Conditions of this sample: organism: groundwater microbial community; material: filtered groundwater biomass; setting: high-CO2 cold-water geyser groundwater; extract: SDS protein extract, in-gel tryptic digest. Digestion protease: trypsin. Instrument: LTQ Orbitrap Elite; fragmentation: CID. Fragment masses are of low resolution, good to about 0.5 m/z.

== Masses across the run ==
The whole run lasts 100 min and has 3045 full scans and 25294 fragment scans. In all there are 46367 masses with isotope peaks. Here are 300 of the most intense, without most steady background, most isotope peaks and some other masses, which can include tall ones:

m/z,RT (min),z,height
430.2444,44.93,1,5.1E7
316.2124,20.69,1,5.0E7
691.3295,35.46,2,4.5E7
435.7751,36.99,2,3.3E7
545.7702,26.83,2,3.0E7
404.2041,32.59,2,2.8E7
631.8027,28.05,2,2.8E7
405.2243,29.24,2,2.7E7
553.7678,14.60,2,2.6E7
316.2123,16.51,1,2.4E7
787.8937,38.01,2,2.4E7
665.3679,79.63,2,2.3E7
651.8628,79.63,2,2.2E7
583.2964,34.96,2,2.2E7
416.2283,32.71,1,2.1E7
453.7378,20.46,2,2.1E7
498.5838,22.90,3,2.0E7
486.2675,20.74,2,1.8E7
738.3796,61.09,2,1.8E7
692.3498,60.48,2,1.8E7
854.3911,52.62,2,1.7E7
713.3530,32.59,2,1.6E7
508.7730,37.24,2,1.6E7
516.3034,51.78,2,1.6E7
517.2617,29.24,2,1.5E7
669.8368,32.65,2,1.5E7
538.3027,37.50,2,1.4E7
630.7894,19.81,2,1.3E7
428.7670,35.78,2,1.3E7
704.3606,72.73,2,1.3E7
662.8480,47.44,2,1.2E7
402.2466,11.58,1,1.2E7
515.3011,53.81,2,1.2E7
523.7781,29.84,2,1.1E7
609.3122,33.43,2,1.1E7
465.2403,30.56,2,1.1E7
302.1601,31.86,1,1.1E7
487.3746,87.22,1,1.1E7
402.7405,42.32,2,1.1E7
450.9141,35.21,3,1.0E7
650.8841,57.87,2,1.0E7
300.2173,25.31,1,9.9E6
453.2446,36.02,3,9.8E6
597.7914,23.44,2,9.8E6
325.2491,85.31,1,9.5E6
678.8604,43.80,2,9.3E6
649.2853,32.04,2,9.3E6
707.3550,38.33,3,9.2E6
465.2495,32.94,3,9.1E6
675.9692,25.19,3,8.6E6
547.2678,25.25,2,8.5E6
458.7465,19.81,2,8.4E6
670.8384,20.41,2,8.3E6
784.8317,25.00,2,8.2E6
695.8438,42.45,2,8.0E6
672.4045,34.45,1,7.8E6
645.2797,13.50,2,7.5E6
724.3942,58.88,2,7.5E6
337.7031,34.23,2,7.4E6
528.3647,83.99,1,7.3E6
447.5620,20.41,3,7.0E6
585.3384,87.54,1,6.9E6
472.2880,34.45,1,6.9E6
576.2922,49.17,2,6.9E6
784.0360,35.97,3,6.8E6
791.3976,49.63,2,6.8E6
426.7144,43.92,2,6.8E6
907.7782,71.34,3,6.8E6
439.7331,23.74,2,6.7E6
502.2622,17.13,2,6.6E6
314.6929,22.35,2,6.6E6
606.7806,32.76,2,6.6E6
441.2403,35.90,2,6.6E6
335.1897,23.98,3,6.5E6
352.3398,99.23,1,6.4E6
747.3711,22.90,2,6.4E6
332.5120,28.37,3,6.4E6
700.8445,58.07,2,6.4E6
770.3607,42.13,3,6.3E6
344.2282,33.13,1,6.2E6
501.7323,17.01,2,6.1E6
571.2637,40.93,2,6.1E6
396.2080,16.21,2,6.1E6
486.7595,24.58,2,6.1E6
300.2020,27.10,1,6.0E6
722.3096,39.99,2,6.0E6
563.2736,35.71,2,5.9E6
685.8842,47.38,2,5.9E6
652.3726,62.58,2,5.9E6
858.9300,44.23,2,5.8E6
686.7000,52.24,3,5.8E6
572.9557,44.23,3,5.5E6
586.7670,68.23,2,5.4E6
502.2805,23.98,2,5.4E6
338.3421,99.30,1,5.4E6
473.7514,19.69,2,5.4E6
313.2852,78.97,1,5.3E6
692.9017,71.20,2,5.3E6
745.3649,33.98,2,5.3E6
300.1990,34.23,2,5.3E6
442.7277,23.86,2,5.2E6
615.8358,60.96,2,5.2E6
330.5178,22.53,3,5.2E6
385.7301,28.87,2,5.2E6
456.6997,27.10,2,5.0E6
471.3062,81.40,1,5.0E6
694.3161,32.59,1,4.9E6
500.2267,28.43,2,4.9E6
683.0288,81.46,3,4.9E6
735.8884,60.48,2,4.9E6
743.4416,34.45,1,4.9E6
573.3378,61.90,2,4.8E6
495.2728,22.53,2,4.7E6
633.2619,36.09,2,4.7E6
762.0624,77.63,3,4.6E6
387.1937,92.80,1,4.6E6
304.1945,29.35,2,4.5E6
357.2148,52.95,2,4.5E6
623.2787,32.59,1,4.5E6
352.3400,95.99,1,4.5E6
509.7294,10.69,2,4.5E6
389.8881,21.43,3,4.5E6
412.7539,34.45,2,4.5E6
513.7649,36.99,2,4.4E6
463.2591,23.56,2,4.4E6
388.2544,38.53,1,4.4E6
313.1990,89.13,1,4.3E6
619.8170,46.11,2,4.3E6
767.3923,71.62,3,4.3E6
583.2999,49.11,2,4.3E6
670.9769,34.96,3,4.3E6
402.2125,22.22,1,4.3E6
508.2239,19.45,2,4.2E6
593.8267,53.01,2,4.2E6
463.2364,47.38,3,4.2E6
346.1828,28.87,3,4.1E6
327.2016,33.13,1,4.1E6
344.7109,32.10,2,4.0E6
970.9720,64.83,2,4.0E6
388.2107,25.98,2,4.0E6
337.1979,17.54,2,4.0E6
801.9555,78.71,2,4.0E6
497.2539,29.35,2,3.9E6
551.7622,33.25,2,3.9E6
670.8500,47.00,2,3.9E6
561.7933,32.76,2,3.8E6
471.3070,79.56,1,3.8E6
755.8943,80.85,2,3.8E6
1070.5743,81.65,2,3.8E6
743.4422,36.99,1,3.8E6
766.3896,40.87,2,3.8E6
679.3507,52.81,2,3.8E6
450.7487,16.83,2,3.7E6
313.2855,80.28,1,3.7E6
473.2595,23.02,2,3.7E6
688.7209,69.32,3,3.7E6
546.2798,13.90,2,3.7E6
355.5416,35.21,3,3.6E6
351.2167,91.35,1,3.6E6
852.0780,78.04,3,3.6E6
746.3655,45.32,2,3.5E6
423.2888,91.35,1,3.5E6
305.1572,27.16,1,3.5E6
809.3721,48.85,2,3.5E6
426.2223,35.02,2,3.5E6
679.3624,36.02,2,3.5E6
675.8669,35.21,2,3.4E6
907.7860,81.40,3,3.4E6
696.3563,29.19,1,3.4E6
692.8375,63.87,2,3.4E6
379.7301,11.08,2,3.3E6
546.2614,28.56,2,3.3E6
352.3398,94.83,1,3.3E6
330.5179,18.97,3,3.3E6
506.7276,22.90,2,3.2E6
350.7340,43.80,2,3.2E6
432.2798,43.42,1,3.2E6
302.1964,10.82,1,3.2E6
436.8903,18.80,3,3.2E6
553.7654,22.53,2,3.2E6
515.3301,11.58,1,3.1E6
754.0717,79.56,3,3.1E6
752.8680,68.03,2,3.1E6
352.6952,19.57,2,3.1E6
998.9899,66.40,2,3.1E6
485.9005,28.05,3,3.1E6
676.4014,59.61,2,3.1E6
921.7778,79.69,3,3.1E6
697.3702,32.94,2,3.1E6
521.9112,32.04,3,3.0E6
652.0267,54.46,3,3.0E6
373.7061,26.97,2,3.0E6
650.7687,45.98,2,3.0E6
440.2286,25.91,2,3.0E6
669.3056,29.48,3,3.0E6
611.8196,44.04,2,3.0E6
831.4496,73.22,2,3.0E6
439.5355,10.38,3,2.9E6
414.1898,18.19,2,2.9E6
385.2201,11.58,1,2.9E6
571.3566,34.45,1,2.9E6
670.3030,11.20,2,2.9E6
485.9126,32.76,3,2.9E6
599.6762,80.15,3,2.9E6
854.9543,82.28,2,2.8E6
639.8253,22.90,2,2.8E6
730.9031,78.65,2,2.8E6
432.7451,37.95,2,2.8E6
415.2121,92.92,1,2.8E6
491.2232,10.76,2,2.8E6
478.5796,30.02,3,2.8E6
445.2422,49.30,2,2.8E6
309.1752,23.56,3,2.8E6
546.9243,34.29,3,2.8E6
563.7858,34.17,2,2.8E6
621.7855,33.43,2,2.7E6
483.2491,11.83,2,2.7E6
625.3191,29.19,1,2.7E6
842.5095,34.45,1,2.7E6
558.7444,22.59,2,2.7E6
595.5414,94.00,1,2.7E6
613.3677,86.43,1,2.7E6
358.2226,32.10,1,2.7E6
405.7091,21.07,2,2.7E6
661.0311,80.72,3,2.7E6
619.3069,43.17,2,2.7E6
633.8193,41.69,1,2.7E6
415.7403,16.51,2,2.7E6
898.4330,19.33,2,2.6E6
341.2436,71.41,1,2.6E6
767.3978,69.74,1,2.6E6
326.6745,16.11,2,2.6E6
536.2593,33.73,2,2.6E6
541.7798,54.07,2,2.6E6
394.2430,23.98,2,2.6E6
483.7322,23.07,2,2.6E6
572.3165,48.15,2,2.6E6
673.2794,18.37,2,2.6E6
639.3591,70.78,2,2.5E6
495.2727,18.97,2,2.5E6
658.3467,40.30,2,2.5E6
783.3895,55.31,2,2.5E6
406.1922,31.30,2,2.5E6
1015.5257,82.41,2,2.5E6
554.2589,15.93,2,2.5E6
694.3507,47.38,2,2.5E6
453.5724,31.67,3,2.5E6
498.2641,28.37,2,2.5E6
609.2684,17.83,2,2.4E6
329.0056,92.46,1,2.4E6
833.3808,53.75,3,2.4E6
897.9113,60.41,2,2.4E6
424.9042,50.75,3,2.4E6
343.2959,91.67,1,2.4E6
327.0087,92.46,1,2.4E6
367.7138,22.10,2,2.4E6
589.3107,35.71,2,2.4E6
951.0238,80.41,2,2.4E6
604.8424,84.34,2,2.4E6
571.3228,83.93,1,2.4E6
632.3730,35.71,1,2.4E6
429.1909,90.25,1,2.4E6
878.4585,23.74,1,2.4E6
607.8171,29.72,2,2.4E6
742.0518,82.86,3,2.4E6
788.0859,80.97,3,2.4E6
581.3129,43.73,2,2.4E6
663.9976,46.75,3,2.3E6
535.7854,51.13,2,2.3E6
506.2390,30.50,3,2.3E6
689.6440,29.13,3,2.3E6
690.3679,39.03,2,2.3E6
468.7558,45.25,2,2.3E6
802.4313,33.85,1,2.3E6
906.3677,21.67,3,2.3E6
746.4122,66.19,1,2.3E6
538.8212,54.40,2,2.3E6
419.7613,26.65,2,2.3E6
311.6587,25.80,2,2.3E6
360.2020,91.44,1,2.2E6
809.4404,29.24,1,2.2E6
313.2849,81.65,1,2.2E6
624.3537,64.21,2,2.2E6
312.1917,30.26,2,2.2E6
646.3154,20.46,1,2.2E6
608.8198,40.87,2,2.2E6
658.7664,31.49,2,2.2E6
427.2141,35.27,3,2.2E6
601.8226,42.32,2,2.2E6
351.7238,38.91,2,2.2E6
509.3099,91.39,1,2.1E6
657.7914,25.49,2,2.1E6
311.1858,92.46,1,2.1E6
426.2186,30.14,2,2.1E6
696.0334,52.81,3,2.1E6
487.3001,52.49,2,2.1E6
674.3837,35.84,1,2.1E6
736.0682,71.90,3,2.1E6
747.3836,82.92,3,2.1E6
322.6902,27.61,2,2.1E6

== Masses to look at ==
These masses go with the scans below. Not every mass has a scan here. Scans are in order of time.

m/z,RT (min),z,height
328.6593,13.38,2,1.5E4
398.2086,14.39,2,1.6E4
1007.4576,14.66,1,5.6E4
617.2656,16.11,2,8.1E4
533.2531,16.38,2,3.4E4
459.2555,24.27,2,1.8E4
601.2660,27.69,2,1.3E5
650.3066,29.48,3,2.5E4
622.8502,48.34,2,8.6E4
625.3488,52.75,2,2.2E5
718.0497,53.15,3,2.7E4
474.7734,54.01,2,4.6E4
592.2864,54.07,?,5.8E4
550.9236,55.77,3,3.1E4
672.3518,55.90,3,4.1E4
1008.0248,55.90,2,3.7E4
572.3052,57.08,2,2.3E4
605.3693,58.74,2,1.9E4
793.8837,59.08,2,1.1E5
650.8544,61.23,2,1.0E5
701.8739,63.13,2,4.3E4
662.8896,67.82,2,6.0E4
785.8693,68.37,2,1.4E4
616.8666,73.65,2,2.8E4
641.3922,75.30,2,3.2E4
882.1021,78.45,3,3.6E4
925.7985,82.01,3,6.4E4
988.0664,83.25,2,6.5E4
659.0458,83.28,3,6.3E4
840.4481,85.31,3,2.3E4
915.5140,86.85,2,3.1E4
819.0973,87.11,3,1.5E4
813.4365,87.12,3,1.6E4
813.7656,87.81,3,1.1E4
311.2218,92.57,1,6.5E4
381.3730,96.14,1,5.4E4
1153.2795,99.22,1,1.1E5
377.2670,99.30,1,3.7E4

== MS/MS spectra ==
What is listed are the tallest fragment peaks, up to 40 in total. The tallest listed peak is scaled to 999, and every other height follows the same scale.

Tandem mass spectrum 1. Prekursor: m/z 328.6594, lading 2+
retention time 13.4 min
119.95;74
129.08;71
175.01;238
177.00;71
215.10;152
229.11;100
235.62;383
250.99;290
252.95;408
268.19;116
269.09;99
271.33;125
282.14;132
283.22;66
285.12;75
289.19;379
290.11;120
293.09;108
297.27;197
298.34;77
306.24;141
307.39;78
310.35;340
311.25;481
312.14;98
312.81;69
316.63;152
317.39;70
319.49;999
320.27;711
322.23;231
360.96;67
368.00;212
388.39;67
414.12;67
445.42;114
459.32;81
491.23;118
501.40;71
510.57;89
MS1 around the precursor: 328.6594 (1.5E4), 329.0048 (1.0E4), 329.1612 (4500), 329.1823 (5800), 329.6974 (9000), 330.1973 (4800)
Top hit: unknown

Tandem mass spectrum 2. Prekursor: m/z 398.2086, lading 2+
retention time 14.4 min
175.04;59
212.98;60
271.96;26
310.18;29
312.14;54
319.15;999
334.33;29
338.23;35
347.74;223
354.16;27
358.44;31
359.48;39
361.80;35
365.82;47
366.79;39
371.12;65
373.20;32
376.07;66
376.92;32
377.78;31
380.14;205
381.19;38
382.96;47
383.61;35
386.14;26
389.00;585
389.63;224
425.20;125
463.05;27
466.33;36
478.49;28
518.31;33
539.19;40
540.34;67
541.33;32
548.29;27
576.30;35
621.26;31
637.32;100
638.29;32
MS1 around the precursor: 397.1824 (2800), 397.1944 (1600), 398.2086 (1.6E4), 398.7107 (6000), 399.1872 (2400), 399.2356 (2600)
Top hit: TGPDLHR (0.99)
Fragment ions:
- y1, 175.04
- y2, 312.14
- y3, 425.20
- y4, 540.34
- y5, 637.32
- y5++, 319.15
- y6++, 347.74
- b4, 371.12
- b6, 621.26
- prec-H2O++, 389.00
- y4 13C, 541.33
- y5 13C, 638.29

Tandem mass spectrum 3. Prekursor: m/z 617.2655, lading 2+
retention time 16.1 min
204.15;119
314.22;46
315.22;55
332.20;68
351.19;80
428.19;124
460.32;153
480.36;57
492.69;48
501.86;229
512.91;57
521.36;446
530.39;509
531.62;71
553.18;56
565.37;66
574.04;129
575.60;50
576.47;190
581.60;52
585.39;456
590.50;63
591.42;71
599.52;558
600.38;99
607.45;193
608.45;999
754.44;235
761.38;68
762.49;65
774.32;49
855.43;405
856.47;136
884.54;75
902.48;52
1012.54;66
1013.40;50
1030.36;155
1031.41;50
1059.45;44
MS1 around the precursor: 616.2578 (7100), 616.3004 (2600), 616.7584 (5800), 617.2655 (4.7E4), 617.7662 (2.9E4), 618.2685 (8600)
Top hit: ASGYTM[Oxidation]M[Oxidation]GAQGK (0.99)
Fragment ions:
- y2, 204.15
- y3, 332.20
- y5, 460.32
- y6, 607.45
- y7, 754.44
- y8, 855.43
- y8++, 428.19
- b5, 480.36
- b7, 774.32
- b9, 902.48
- b10, 1030.36
- y3-H2O, 314.22
- y3-NH3, 315.22
- b10-H2O, 1012.54
- a4, 351.19
- a11, 1059.45
- prec-H2O++, 608.45
- y8 13C, 856.47
- b10 13C, 1031.41

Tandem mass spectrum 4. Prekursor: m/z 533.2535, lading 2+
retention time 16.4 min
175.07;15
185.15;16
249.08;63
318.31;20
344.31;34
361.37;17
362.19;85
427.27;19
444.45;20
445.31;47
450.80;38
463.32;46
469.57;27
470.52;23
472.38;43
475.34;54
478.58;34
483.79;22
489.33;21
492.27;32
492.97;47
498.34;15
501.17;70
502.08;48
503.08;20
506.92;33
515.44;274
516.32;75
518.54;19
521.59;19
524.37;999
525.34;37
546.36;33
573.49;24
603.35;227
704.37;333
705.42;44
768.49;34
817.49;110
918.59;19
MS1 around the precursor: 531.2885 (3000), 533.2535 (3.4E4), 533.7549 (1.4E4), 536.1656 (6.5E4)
Top hit: M[Oxidation]TLTGANADR (0.99)
Fragment ions:
- y4, 475.34
- y5, 546.36
- y6, 603.35
- y7, 704.37
- y8, 817.49
- b2, 249.08
- b3, 362.19
- b4, 463.32
- b7, 705.42
- y9-H2O++, 450.80
- b4-H2O, 445.31
- a5, 492.27
- prec-H2O++, 524.37

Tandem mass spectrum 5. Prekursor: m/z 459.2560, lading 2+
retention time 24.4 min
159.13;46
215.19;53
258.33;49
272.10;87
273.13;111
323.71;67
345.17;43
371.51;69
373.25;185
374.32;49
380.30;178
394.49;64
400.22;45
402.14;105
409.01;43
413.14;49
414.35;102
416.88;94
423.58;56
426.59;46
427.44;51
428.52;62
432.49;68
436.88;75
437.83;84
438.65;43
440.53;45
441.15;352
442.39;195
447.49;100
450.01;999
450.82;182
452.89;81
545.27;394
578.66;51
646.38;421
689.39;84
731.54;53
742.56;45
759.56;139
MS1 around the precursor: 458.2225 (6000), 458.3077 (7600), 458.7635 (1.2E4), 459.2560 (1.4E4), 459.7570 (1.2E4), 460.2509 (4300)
Top hit: no confident match

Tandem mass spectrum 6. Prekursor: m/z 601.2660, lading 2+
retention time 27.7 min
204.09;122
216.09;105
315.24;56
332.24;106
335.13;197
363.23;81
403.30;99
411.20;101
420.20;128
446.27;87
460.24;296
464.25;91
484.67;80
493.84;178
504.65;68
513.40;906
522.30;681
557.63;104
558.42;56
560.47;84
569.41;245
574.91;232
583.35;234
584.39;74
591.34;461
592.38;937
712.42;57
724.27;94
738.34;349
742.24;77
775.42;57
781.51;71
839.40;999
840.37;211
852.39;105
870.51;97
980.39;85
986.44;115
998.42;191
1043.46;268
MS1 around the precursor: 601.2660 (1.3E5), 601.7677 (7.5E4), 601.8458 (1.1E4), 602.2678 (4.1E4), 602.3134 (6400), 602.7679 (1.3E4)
Relative to scan 3, the neutral mass is about 32.00 Da lighter. Recurring here: scan 3's y2, y3 and y5. Shifted by that mass: that scan's b7 to 742.24, b10 to 998.42.
Top hit: ASGYTMMGAQGK (0.90)
Fragment ions:
- y2, 204.09
- y3, 332.24
- y4, 403.30
- y5, 460.24
- y6, 591.34
- y9, 986.44
- y9++, 493.84
- y10, 1043.46
- y10++, 522.30
- b3, 216.09
- b7, 742.24
- b10, 998.42
- y3-NH3, 315.24
- y10-H2O++, 513.40
- b7-H2O, 724.27
- b9-H2O, 852.39
- b10-H2O, 980.39
- prec-H2O++, 592.38

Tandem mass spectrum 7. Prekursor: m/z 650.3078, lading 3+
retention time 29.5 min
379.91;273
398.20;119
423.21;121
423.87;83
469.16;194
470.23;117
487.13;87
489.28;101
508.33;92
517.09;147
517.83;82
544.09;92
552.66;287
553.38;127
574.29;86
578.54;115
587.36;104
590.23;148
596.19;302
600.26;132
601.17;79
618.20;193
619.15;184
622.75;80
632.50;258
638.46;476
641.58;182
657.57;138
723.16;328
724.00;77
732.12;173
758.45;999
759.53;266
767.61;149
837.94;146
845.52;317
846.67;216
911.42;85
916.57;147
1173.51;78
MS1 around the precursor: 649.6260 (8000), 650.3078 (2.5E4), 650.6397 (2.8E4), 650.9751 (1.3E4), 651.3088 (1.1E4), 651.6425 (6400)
Top hit: EQSAAMSQEAASPATVQSR (0.99)
Fragment ions:
- y4, 489.28
- y5, 590.23
- y7, 758.45
- y7++, 379.91
- y8, 845.52
- y9, 916.57
- y12++, 622.75
- y14++, 732.12
- y15++, 767.61
- b5, 487.13
- b6, 618.20
- b11++, 552.66
- b12++, 596.19
- y13-H2O++, 657.57
- y14-H2O++, 723.16
- b4-H2O, 398.20
- b5-H2O, 469.16
- b6-H2O, 600.26
- b10-H2O++, 508.33
- b12-H2O, 1173.51
- b12-H2O++, 587.36
- y7 13C, 759.53

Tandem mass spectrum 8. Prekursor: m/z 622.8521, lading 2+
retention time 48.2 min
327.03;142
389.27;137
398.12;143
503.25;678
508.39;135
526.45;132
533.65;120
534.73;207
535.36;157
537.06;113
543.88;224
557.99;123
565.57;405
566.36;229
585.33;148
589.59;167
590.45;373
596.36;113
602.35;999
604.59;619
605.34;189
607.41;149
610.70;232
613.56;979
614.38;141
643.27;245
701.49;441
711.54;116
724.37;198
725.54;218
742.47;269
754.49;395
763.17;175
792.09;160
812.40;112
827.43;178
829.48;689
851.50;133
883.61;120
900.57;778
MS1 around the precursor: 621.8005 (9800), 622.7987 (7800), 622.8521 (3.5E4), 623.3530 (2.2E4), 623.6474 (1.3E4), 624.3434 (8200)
Top hit: ASSVAQVVNTLR (0.99)
Fragment ions:
- y3, 389.27
- y4, 503.25
- y5, 602.35
- y6, 701.49
- y7, 829.48
- y8, 900.57
- y10++, 543.88
- b7, 643.27
- b8, 742.47
- y5-NH3, 585.33
- b4-H2O, 327.03
- b5-H2O, 398.12
- b8-H2O, 724.37
- prec-H2O++, 613.56

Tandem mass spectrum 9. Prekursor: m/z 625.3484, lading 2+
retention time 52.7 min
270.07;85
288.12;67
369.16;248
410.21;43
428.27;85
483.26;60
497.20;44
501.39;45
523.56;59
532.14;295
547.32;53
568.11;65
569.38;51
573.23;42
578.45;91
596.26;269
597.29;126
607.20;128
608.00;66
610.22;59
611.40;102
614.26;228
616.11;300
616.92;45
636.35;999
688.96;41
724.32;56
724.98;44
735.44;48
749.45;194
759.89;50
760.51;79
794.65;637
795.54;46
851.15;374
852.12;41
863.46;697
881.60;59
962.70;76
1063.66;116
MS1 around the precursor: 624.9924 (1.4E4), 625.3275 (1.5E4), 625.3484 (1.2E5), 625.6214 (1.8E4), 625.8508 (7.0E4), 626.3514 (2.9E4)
Top hit: SVTVNIPAVAAHA (0.99)
Fragment ions:
- y4, 369.16
- y7, 636.35
- y8, 749.45
- y9, 863.46
- y11, 1063.66
- y11++, 532.14
- b3, 288.12
- b5, 501.39
- b6, 614.26
- b9, 881.60
- b5-H2O, 483.26
- b6-H2O, 596.26
- b3-H2O or y6++, 270.07
- prec-H2O++, 616.11

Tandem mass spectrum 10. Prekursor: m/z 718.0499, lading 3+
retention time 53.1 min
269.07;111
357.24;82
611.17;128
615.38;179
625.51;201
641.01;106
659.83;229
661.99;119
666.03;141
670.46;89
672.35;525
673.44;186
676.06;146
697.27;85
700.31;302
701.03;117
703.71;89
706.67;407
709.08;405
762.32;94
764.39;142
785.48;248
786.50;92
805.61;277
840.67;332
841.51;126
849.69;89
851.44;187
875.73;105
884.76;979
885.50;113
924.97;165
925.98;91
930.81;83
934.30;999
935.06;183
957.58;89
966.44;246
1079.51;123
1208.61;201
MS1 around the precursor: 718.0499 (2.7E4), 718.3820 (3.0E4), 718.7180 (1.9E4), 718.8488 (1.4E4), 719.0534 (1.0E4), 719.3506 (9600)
Top hit: RQ[Deamidated]VSASELHTSGILGPETLR (0.45) or R[Deamidated]QVSASELHTSGILGPETLR (0.40)
Fragment ions (best match):
- y5, 615.38
- y6, 672.35
- y7, 785.48
- y12++, 641.01
- y13++, 697.27
- y14++, 762.32
- y15++, 805.61
- y16++, 840.67
- y17++, 884.76
- y18++, 934.30
- y17-H2O++, 875.73
- b2-NH3, 269.07
- a3, 357.24
- y6 13C, 673.44
- y7 13C, 786.50

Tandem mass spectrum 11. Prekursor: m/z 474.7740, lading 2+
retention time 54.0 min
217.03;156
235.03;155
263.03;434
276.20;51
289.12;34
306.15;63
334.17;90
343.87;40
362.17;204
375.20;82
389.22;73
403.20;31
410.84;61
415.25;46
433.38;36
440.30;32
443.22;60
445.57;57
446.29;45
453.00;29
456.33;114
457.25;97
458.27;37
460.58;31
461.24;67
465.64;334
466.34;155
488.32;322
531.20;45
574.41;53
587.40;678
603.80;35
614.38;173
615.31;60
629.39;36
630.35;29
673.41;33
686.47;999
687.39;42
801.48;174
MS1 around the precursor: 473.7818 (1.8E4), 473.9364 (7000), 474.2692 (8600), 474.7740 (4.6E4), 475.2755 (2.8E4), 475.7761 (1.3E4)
Top hit: FDVVVLEK (0.99)
Fragment ions:
- y2, 276.20
- y3, 389.22
- y4, 488.32
- y5, 587.40
- y6, 686.47
- y6++, 343.87
- y7, 801.48
- b2, 263.03
- b3, 362.17
- b4, 461.24
- b6, 673.41
- b4-H2O, 443.22
- a2, 235.03
- a3, 334.17
- prec-H2O++, 465.64
- y6 13C, 687.39

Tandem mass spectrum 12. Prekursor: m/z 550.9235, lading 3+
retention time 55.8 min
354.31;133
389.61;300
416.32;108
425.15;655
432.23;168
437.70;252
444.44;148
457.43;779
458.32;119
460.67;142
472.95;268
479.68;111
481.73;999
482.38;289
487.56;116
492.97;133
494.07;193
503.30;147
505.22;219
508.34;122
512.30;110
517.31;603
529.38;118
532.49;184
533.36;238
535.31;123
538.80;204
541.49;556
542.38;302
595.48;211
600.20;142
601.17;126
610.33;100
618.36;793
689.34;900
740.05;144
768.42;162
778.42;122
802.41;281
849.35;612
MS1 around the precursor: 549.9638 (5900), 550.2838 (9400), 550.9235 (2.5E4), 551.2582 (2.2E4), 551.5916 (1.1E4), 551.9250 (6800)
Top hit: WIAGM[Oxidation]GGIAAMARNSE (0.45)
Fragment ions:
- y4, 505.22
- y7, 778.42
- y7++, 389.61
- y8, 849.35
- y8++, 425.15
- y9++, 481.73
- b7, 689.34
- b8, 802.41
- b10++ or y9-H2O++, 472.95

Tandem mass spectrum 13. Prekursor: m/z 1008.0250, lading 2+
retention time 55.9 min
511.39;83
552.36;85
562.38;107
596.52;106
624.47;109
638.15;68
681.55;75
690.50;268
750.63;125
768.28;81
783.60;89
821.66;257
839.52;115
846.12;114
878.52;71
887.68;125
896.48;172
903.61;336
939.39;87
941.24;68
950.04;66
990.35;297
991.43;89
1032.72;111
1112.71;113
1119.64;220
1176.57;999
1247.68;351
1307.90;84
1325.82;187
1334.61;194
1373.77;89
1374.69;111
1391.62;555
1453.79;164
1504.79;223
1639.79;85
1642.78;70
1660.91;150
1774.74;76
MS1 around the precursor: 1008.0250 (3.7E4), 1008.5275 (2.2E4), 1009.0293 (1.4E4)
Top hit: GALIGVLGSAGSENVQGETQK (0.99)
Fragment ions:
- y5, 562.38
- y6, 690.50
- y8, 903.61
- y9, 1032.72
- y10, 1119.64
- y11, 1176.57
- y12, 1247.68
- y13, 1334.61
- y14, 1391.62
- y15, 1504.79
- y17, 1660.91
- y18++, 887.68
- b6, 511.39
- b7, 624.47
- b8, 681.55
- b9, 768.28
- b10, 839.52
- b11, 896.48
- b13, 1112.71
- b15, 1325.82
- b16, 1453.79
- b18, 1639.79
- y14-H2O, 1373.77
- y14-NH3, 1374.69
- y17-H2O, 1642.78
- b9-H2O, 750.63
- b10-H2O, 821.66
- b15-H2O, 1307.90
- a7, 596.52

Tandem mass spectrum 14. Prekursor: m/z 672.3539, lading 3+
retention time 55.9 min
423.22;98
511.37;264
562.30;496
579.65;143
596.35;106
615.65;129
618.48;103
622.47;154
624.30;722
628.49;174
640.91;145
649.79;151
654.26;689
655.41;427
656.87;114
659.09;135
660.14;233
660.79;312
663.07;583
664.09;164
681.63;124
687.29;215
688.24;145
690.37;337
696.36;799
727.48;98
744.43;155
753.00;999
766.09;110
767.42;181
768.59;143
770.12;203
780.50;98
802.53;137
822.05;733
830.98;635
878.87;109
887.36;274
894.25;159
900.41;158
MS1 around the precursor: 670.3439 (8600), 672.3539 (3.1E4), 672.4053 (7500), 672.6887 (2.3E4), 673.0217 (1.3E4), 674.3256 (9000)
Same neutral mass as scan 13, in a different charge state and at about the same time. Recurring here: scan 13's b6, b8, y5, y6 and y18++.
Top hit: GALIGVLGSAGSENVQGETQK (0.90)
Fragment ions:
- y5, 562.30
- y6, 690.37
- y14++, 696.36
- y15++, 753.00
- y16++, 802.53
- y17++, 830.98
- y18++, 887.36
- b6, 511.37
- b8, 681.63
- b16++, 727.48
- y12++ or b7, 624.30

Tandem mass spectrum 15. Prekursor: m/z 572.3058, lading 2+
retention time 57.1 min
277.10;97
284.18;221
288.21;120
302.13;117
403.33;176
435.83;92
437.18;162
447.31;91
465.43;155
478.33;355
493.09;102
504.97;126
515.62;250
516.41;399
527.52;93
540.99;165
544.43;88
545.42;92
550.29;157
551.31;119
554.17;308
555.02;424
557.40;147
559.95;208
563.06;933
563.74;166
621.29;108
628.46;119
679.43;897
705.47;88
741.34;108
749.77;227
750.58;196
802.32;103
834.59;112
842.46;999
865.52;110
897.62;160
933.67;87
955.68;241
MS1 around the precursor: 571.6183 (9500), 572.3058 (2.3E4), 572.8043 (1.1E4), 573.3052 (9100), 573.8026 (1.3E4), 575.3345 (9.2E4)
Top hit: STIYYIDIR (0.99)
Fragment ions:
- y2, 288.21
- y3, 403.33
- y4, 516.41
- y5, 679.43
- y6, 842.46
- y7, 955.68
- y7++, 478.33
- b3, 302.13
- b4, 465.43
- b5, 628.46
- b6, 741.34
- b3-H2O, 284.18
- b4-H2O, 447.31
- prec-H2O++, 563.06

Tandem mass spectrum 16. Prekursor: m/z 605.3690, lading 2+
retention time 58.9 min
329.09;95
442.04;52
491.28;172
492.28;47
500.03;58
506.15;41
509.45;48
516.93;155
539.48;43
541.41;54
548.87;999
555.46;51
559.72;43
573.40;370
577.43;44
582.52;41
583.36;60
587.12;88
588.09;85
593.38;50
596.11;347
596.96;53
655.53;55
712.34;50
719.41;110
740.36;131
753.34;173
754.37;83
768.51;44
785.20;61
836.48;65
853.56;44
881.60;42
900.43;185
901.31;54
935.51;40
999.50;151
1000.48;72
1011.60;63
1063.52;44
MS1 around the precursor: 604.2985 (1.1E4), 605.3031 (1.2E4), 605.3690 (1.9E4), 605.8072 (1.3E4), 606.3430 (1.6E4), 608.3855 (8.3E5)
Top hit: VVGTLGQILGPR (0.90)
Fragment ions:
- y3, 329.09
- y5, 555.46
- y7, 740.36
- y10, 1011.60
- b8, 768.51
- b9, 881.60
- y8-NH3, 836.48
- prec-H2O++, 596.11

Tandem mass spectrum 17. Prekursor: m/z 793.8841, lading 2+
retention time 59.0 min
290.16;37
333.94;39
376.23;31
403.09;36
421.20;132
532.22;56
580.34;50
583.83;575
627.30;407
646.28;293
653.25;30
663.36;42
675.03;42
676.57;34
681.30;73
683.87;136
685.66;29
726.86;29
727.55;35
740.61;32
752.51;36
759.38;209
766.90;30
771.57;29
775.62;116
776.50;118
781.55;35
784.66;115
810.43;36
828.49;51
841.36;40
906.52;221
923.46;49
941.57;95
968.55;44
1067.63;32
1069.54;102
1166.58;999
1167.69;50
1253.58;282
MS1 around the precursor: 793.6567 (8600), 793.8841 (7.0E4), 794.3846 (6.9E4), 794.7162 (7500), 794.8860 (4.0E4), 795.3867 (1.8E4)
Top hit: GYLSPYFINNQDR (0.99)
Fragment ions:
- y2, 290.16
- y4, 532.22
- y5, 646.28
- y6, 759.38
- y7, 906.52
- y8, 1069.54
- y9, 1166.58
- y9++, 583.83
- y10, 1253.58
- y10++, 627.30
- y11++, 683.87
- b4, 421.20
- b6, 681.30
- b7, 828.49
- b8, 941.57
- b4-H2O, 403.09
- b6-H2O, 663.36
- b7-H2O, 810.43
- b8-H2O, 923.46
- a6, 653.25
- prec-H2O++, 784.66
- y9 13C, 1167.69

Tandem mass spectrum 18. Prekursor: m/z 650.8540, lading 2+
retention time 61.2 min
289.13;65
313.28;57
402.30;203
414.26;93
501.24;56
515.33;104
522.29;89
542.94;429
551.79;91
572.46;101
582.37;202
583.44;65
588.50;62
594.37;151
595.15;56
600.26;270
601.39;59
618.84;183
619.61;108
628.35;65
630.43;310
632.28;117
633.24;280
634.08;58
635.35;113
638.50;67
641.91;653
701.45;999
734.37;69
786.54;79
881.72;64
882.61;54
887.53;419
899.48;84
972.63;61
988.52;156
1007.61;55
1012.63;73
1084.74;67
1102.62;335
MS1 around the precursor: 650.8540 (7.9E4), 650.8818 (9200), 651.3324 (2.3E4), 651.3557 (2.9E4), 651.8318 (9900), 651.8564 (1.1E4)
Top hit: VVNTWADIINR (0.99)
Fragment ions:
- y2, 289.13
- y3, 402.30
- y4, 515.33
- y5, 630.43
- y6, 701.45
- y7, 887.53
- y8, 988.52
- y9, 1102.62
- y9++, 551.79
- b3, 313.28
- b4, 414.26
- b5, 600.26
- b7, 786.54
- b8, 899.48
- b9, 1012.63
- y9-H2O, 1084.74
- y9-H2O++, 542.94
- b5-H2O, 582.37
- prec-H2O++, 641.91

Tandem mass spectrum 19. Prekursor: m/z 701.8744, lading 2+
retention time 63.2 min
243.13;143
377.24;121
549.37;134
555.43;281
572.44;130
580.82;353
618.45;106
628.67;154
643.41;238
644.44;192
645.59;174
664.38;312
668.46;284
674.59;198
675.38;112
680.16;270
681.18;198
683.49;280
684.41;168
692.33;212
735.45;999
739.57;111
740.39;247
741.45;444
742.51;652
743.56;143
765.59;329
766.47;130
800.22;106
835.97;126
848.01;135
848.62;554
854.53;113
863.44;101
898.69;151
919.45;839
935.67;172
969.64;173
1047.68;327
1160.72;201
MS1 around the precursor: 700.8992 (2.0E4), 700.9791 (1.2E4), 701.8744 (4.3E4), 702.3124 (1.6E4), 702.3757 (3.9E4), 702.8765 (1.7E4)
Top hit: LEIQAIADDISSK (0.99)
Fragment ions:
- y5, 549.37
- y6, 664.38
- y7, 735.45
- y8, 848.62
- y9, 919.45
- y10, 1047.68
- y11, 1160.72
- y11++, 580.82
- b2, 243.13
- b5, 555.43
- b6, 668.46
- b7, 739.57
- b8, 854.53
- b9, 969.64

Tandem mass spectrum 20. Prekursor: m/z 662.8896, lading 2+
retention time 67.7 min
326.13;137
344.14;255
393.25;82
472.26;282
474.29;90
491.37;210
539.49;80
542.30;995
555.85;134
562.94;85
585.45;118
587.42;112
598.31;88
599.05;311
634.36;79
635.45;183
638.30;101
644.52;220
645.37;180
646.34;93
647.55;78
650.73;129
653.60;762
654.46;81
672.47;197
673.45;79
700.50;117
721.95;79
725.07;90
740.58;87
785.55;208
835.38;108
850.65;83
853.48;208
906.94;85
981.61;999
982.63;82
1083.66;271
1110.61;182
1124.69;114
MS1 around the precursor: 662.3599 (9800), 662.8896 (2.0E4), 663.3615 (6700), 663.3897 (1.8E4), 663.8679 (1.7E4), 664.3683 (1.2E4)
Top hit: LTEPVLSLKPLD (0.99)
Fragment ions:
- y4, 472.26
- y5, 585.45
- y6, 672.47
- y7, 785.55
- y7++, 393.25
- y9, 981.61
- y10, 1110.61
- y10++, 555.85
- b7, 740.58
- b8, 853.48
- b6-H2O, 635.45
- b8-H2O, 835.38
- b3-H2O or y3-H2O, 326.13
- y3 or b3, 344.14
- y9++ or b9++, 491.37
- y6 13C, 673.45
- y9 13C, 982.63

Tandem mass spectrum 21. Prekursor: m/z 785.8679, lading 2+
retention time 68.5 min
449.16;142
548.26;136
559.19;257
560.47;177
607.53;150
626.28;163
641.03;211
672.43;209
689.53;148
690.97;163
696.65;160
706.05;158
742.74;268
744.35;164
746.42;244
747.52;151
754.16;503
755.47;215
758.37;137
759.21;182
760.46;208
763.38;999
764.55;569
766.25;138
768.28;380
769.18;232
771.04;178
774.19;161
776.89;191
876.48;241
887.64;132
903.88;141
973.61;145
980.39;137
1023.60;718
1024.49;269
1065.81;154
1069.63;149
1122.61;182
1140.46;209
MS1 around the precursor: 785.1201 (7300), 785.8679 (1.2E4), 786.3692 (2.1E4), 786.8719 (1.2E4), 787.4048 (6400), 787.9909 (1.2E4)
Top hit: DFDAVFLGM[Oxidation]GAQAGR (0.99)
Fragment ions:
- y6, 559.19
- y8, 763.38
- y9, 876.48
- y10, 1023.60
- y11, 1122.61
- b4, 449.16
- b5, 548.26
- b10, 1069.63
- b11, 1140.46
- prec-H2O++, 776.89
- y8 13C, 764.55
- y10 13C, 1024.49

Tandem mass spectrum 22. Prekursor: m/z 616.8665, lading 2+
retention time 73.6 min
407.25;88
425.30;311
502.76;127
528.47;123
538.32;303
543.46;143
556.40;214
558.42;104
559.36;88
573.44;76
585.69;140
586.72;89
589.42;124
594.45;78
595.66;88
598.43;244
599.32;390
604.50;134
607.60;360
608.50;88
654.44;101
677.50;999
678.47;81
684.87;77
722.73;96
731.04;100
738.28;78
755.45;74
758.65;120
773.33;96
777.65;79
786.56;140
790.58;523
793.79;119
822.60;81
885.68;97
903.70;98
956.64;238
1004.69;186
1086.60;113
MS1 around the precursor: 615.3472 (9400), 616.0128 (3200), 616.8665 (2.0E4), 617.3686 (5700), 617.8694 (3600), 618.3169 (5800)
Top hit: EVTLLGQVFVK (0.99)
Fragment ions:
- y6, 677.50
- y7, 790.58
- y8, 903.70
- y9, 1004.69
- b5, 556.40
- y8-H2O, 885.68
- b4-H2O, 425.30
- b5-H2O, 538.32
- b8-H2O, 822.60
- prec-H2O++, 607.60
- y6 13C, 678.47

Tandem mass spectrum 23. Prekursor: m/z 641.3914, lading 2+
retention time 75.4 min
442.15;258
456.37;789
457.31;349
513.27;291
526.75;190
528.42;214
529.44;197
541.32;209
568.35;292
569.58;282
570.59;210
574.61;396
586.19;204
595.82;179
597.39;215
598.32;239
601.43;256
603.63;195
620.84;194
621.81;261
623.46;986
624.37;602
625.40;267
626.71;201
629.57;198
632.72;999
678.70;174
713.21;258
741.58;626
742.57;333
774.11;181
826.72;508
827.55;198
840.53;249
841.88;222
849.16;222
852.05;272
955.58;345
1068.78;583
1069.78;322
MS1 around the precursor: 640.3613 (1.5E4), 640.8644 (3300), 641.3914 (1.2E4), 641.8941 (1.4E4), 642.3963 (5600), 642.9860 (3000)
Top hit: NVLDVTAIPVLK (0.99)
Fragment ions:
- y4, 456.37
- y7, 741.58
- y8, 840.53
- y9, 955.58
- y10, 1068.78
- b4, 442.15
- b5, 541.32
- b8, 826.72
- a5, 513.27
- prec-H2O++, 632.72
- y7 13C, 742.57
- b8 13C, 827.55
- y10 13C, 1069.78

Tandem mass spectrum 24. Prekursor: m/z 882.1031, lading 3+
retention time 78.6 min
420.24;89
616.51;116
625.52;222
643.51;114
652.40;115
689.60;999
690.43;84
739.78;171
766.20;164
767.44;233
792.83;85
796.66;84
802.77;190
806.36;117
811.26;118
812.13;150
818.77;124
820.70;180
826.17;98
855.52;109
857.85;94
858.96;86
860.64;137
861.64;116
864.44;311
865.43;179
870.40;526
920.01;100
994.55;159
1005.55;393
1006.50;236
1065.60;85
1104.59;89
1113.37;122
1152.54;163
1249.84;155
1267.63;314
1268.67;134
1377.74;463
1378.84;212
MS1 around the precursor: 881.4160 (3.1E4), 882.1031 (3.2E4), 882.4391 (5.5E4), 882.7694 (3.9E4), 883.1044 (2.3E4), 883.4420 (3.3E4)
Top hit: unknown

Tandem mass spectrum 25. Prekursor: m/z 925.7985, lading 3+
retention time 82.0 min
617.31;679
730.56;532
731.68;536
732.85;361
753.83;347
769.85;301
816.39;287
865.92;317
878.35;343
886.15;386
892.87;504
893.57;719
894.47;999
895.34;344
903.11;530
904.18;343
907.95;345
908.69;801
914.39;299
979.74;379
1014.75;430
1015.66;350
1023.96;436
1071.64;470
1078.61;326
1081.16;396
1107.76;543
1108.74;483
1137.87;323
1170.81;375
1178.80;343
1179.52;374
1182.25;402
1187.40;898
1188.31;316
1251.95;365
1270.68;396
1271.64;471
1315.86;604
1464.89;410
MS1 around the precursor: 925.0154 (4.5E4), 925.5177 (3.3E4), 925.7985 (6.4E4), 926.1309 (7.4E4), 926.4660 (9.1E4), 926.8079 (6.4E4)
Top hit: LHSAPSDAVAEINSLYDVYLDVQQK (0.90)
Fragment ions:
- y5, 617.31
- y6, 730.56
- y7, 893.57
- y9, 1107.76
- y10, 1270.68
- y15++, 914.39
- b9, 878.35
- b11, 1078.61
- b15++, 753.83
- b17++, 892.87
- b19++, 1023.96
- b21++, 1137.87
- b22++, 1187.40
- y9 13C, 1108.74

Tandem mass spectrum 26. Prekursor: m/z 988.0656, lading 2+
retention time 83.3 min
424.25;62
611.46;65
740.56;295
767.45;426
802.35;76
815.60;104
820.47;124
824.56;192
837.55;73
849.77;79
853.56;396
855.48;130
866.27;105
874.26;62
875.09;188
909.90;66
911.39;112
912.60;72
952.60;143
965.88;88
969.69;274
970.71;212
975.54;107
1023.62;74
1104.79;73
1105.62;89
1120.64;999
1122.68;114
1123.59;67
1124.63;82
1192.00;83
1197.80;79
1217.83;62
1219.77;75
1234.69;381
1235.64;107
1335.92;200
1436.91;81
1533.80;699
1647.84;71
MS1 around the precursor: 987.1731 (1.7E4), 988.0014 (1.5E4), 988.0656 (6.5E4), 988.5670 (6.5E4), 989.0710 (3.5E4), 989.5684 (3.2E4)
Top hit: IITNPTTNPAVIFGYLLK (0.99)
Fragment ions:
- y6, 740.56
- y7, 853.56
- y10, 1120.64
- y11, 1234.69
- y12, 1335.92
- y13, 1436.91
- y14, 1533.80
- y14++, 767.45
- y15, 1647.84
- y15++, 824.56
- y16++, 875.09
- b8, 855.48
- b11, 1122.68
- y15-H2O++, 815.60
- y16-H2O++, 866.27
- b4-H2O, 424.25
- b8-H2O, 837.55
- b11-H2O, 1104.79
- b11-NH3, 1105.62
- y8 or b9, 952.60
- b11 13C, 1123.59

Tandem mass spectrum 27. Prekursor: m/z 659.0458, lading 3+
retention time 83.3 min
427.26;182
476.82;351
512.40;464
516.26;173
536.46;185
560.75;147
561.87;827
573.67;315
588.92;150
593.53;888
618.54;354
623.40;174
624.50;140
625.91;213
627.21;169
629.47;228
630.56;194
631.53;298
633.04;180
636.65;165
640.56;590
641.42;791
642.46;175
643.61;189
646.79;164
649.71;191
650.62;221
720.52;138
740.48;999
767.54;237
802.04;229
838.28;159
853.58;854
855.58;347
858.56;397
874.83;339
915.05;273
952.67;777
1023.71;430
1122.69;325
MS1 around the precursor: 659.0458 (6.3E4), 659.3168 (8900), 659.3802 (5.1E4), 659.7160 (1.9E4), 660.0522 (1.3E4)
Same neutral mass as scan 26, in a different charge state and at about the same time. Shared peaks include scan 26's b8, b11, y6, y7 and y14++.
Top hit: IITNPTTNPAVIFGYLLK (0.99)
Fragment ions:
- y4, 536.46
- y5, 593.53
- y6, 740.48
- y7, 853.58
- y7++, 427.26
- y8, 952.67
- y9, 1023.71
- y10++, 560.75
- y14++, 767.54
- b6, 640.56
- b8, 855.58
- b9++, 476.82
- b11, 1122.69
- b11++, 561.87
- b14++, 720.52
- b15++, 802.04
- b16++, 858.56
- b17++, 915.05
- b6-NH3, 623.40
- y9++ or b10++, 512.40

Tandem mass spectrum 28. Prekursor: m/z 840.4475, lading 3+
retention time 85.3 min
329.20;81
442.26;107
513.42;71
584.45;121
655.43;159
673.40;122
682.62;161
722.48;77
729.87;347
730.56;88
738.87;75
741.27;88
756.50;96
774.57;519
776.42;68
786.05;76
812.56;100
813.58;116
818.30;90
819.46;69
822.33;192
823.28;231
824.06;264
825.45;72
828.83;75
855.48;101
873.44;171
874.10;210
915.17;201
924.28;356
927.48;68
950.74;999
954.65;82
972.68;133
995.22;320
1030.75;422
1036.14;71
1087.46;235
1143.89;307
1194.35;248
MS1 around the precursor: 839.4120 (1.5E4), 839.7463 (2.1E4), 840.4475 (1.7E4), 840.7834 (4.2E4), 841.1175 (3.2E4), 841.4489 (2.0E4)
Top hit: not identified

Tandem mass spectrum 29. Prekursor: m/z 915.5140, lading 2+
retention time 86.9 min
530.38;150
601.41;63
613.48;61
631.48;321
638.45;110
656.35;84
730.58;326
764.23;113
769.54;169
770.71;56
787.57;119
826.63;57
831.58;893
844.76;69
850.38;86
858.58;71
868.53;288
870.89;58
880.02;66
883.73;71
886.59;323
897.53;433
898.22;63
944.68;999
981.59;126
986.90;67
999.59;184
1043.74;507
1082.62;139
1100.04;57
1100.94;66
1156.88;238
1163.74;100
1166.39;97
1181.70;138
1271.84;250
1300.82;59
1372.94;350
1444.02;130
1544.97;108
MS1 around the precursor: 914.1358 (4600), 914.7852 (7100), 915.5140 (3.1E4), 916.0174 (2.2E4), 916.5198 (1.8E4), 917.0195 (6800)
Top hit: EGVTATDLVLTVTELLR (0.99)
Fragment ions:
- y4, 530.38
- y5, 631.48
- y6, 730.58
- y7, 831.58
- y8, 944.68
- y9, 1043.74
- y10, 1156.88
- y11, 1271.84
- y12, 1372.94
- y13, 1444.02
- y14, 1544.97
- b8, 787.57
- b9, 886.59
- b10, 999.59
- b13, 1300.82
- y5-H2O, 613.48
- y14-H2O++, 764.23
- b7-H2O, 656.35
- b8-H2O, 769.54
- b9-H2O, 868.53
- b10-H2O, 981.59
- b11-H2O, 1082.62
- b12-H2O, 1181.70
- a9, 858.58
- b8-H2O 13C, 770.71

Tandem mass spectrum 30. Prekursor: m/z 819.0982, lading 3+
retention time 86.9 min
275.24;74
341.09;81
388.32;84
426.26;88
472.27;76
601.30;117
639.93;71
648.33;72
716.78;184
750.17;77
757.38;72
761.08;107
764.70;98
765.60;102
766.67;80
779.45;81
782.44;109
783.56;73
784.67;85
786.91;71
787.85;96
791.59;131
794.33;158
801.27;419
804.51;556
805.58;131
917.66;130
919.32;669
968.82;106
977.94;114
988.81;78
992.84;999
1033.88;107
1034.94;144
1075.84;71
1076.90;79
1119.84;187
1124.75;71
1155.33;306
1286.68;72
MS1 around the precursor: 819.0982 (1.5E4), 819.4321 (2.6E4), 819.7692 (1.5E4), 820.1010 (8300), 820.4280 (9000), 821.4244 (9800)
Top hit: EN[Deamidated]NIFYSPISITSALGM[Oxidation]VLLGAK (0.50) or ENN[Deamidated]IFYSPISITSALGM[Oxidation]VLLGAK (0.35)
Fragment ions (best match):
- y3, 275.24
- y4, 388.32
- y8, 804.51
- y9, 917.66
- y10, 988.81
- y11, 1075.84
- y16++, 794.33
- y18++, 919.32
- y19++, 992.84
- b4, 472.27
- b6, 782.44
- b18++, 977.94
- b19++, 1034.94
- b21++, 1119.84
- b22++, 1155.33
- b3-H2O, 341.09
- b5-H2O, 601.30
- b14-H2O++, 761.08
- y8 13C, 805.58

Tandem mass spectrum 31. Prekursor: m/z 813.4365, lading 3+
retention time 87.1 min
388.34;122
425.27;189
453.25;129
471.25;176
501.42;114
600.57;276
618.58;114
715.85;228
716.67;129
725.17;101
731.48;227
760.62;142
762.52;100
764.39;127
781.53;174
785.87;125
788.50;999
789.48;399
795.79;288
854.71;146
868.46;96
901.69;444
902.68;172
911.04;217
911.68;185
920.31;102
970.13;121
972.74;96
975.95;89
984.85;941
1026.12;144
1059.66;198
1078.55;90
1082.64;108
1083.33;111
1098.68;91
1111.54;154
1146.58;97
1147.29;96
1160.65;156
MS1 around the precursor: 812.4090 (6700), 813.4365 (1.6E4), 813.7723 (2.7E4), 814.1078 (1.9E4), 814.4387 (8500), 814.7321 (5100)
Top hit: ENNIFYSPISITSALGMVLLGAK (0.99)
Fragment ions:
- y4, 388.34
- y5, 501.42
- y6, 600.57
- y7, 731.48
- y8, 788.50
- y9, 901.69
- y10, 972.74
- y11, 1059.66
- y12, 1160.65
- y16++, 785.87
- y19++, 984.85
- b4, 471.25
- b6, 781.53
- b7, 868.46
- b9, 1078.55
- b16++, 854.71
- b17++, 920.31
- b19++, 1026.12
- b20++, 1082.64
- b4-H2O, 453.25
- b6-NH3, 764.39
- b14-H2O++, 760.62
- y18++ or b17-H2O++, 911.04
- y8 13C, 789.48
- y9 13C, 902.68

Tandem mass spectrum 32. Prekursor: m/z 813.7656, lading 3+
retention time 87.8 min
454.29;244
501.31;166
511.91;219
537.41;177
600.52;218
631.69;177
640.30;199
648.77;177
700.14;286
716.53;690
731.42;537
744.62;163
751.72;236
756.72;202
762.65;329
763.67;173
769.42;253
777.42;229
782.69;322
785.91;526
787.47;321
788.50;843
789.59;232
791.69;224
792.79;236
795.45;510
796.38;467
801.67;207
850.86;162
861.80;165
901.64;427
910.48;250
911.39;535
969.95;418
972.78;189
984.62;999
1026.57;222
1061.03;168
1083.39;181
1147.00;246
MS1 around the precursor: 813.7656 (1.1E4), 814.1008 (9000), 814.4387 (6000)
Top hit: EN[Deamidated]NIFYSPISITSALGMVLLGAK (0.45) or ENN[Deamidated]IFYSPISITSALGMVLLGAK (0.40)
Fragment ions (best match):
- y5, 501.31
- y6, 600.52
- y7, 731.42
- y8, 788.50
- y9, 901.64
- y10, 972.78
- y16++, 785.91
- y18++, 911.39
- y19++, 984.62
- b11++, 640.30
- b18++, 969.95
- b19++, 1026.57
- b20++, 1083.39
- b4-H2O, 454.29
- y8 13C, 789.59

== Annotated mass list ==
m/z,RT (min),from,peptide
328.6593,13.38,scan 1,not assigned
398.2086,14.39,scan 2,TGPDLHR
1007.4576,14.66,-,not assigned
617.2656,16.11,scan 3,ASGYTM[Oxidation]M[Oxidation]GAQGK
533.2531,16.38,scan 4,M[Oxidation]TLTGANADR
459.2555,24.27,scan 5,not assigned
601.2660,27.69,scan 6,ASGYTMMGAQGK
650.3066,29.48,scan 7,EQSAAMSQEAASPATVQSR
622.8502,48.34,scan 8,ASSVAQVVNTLR
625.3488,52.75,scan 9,SVTVNIPAVAAHA
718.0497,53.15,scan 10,RQ[Deamidated]VSASELHTSGILGPETLR (site uncertain)
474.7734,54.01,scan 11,FDVVVLEK
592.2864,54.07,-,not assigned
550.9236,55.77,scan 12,WIAGM[Oxidation]GGIAAMARNSE (only a guess)
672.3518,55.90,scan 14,GALIGVLGSAGSENVQGETQK
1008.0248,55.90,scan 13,GALIGVLGSAGSENVQGETQK
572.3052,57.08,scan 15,STIYYIDIR
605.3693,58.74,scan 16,VVGTLGQILGPR
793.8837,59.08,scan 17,GYLSPYFINNQDR
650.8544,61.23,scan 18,VVNTWADIINR
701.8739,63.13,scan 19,LEIQAIADDISSK
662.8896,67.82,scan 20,LTEPVLSLKPLD
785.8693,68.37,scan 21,DFDAVFLGM[Oxidation]GAQAGR
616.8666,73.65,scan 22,EVTLLGQVFVK
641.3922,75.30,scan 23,NVLDVTAIPVLK
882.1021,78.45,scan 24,not assigned
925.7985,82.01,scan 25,LHSAPSDAVAEINSLYDVYLDVQQK
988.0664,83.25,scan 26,IITNPTTNPAVIFGYLLK
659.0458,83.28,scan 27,IITNPTTNPAVIFGYLLK
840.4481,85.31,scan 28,not assigned
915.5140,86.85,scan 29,EGVTATDLVLTVTELLR
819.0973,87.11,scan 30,EN[Deamidated]NIFYSPISITSALGM[Oxidation]VLLGAK (site uncertain)
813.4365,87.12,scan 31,ENNIFYSPISITSALGMVLLGAK
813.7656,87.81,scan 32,EN[Deamidated]NIFYSPISITSALGMVLLGAK (site uncertain)
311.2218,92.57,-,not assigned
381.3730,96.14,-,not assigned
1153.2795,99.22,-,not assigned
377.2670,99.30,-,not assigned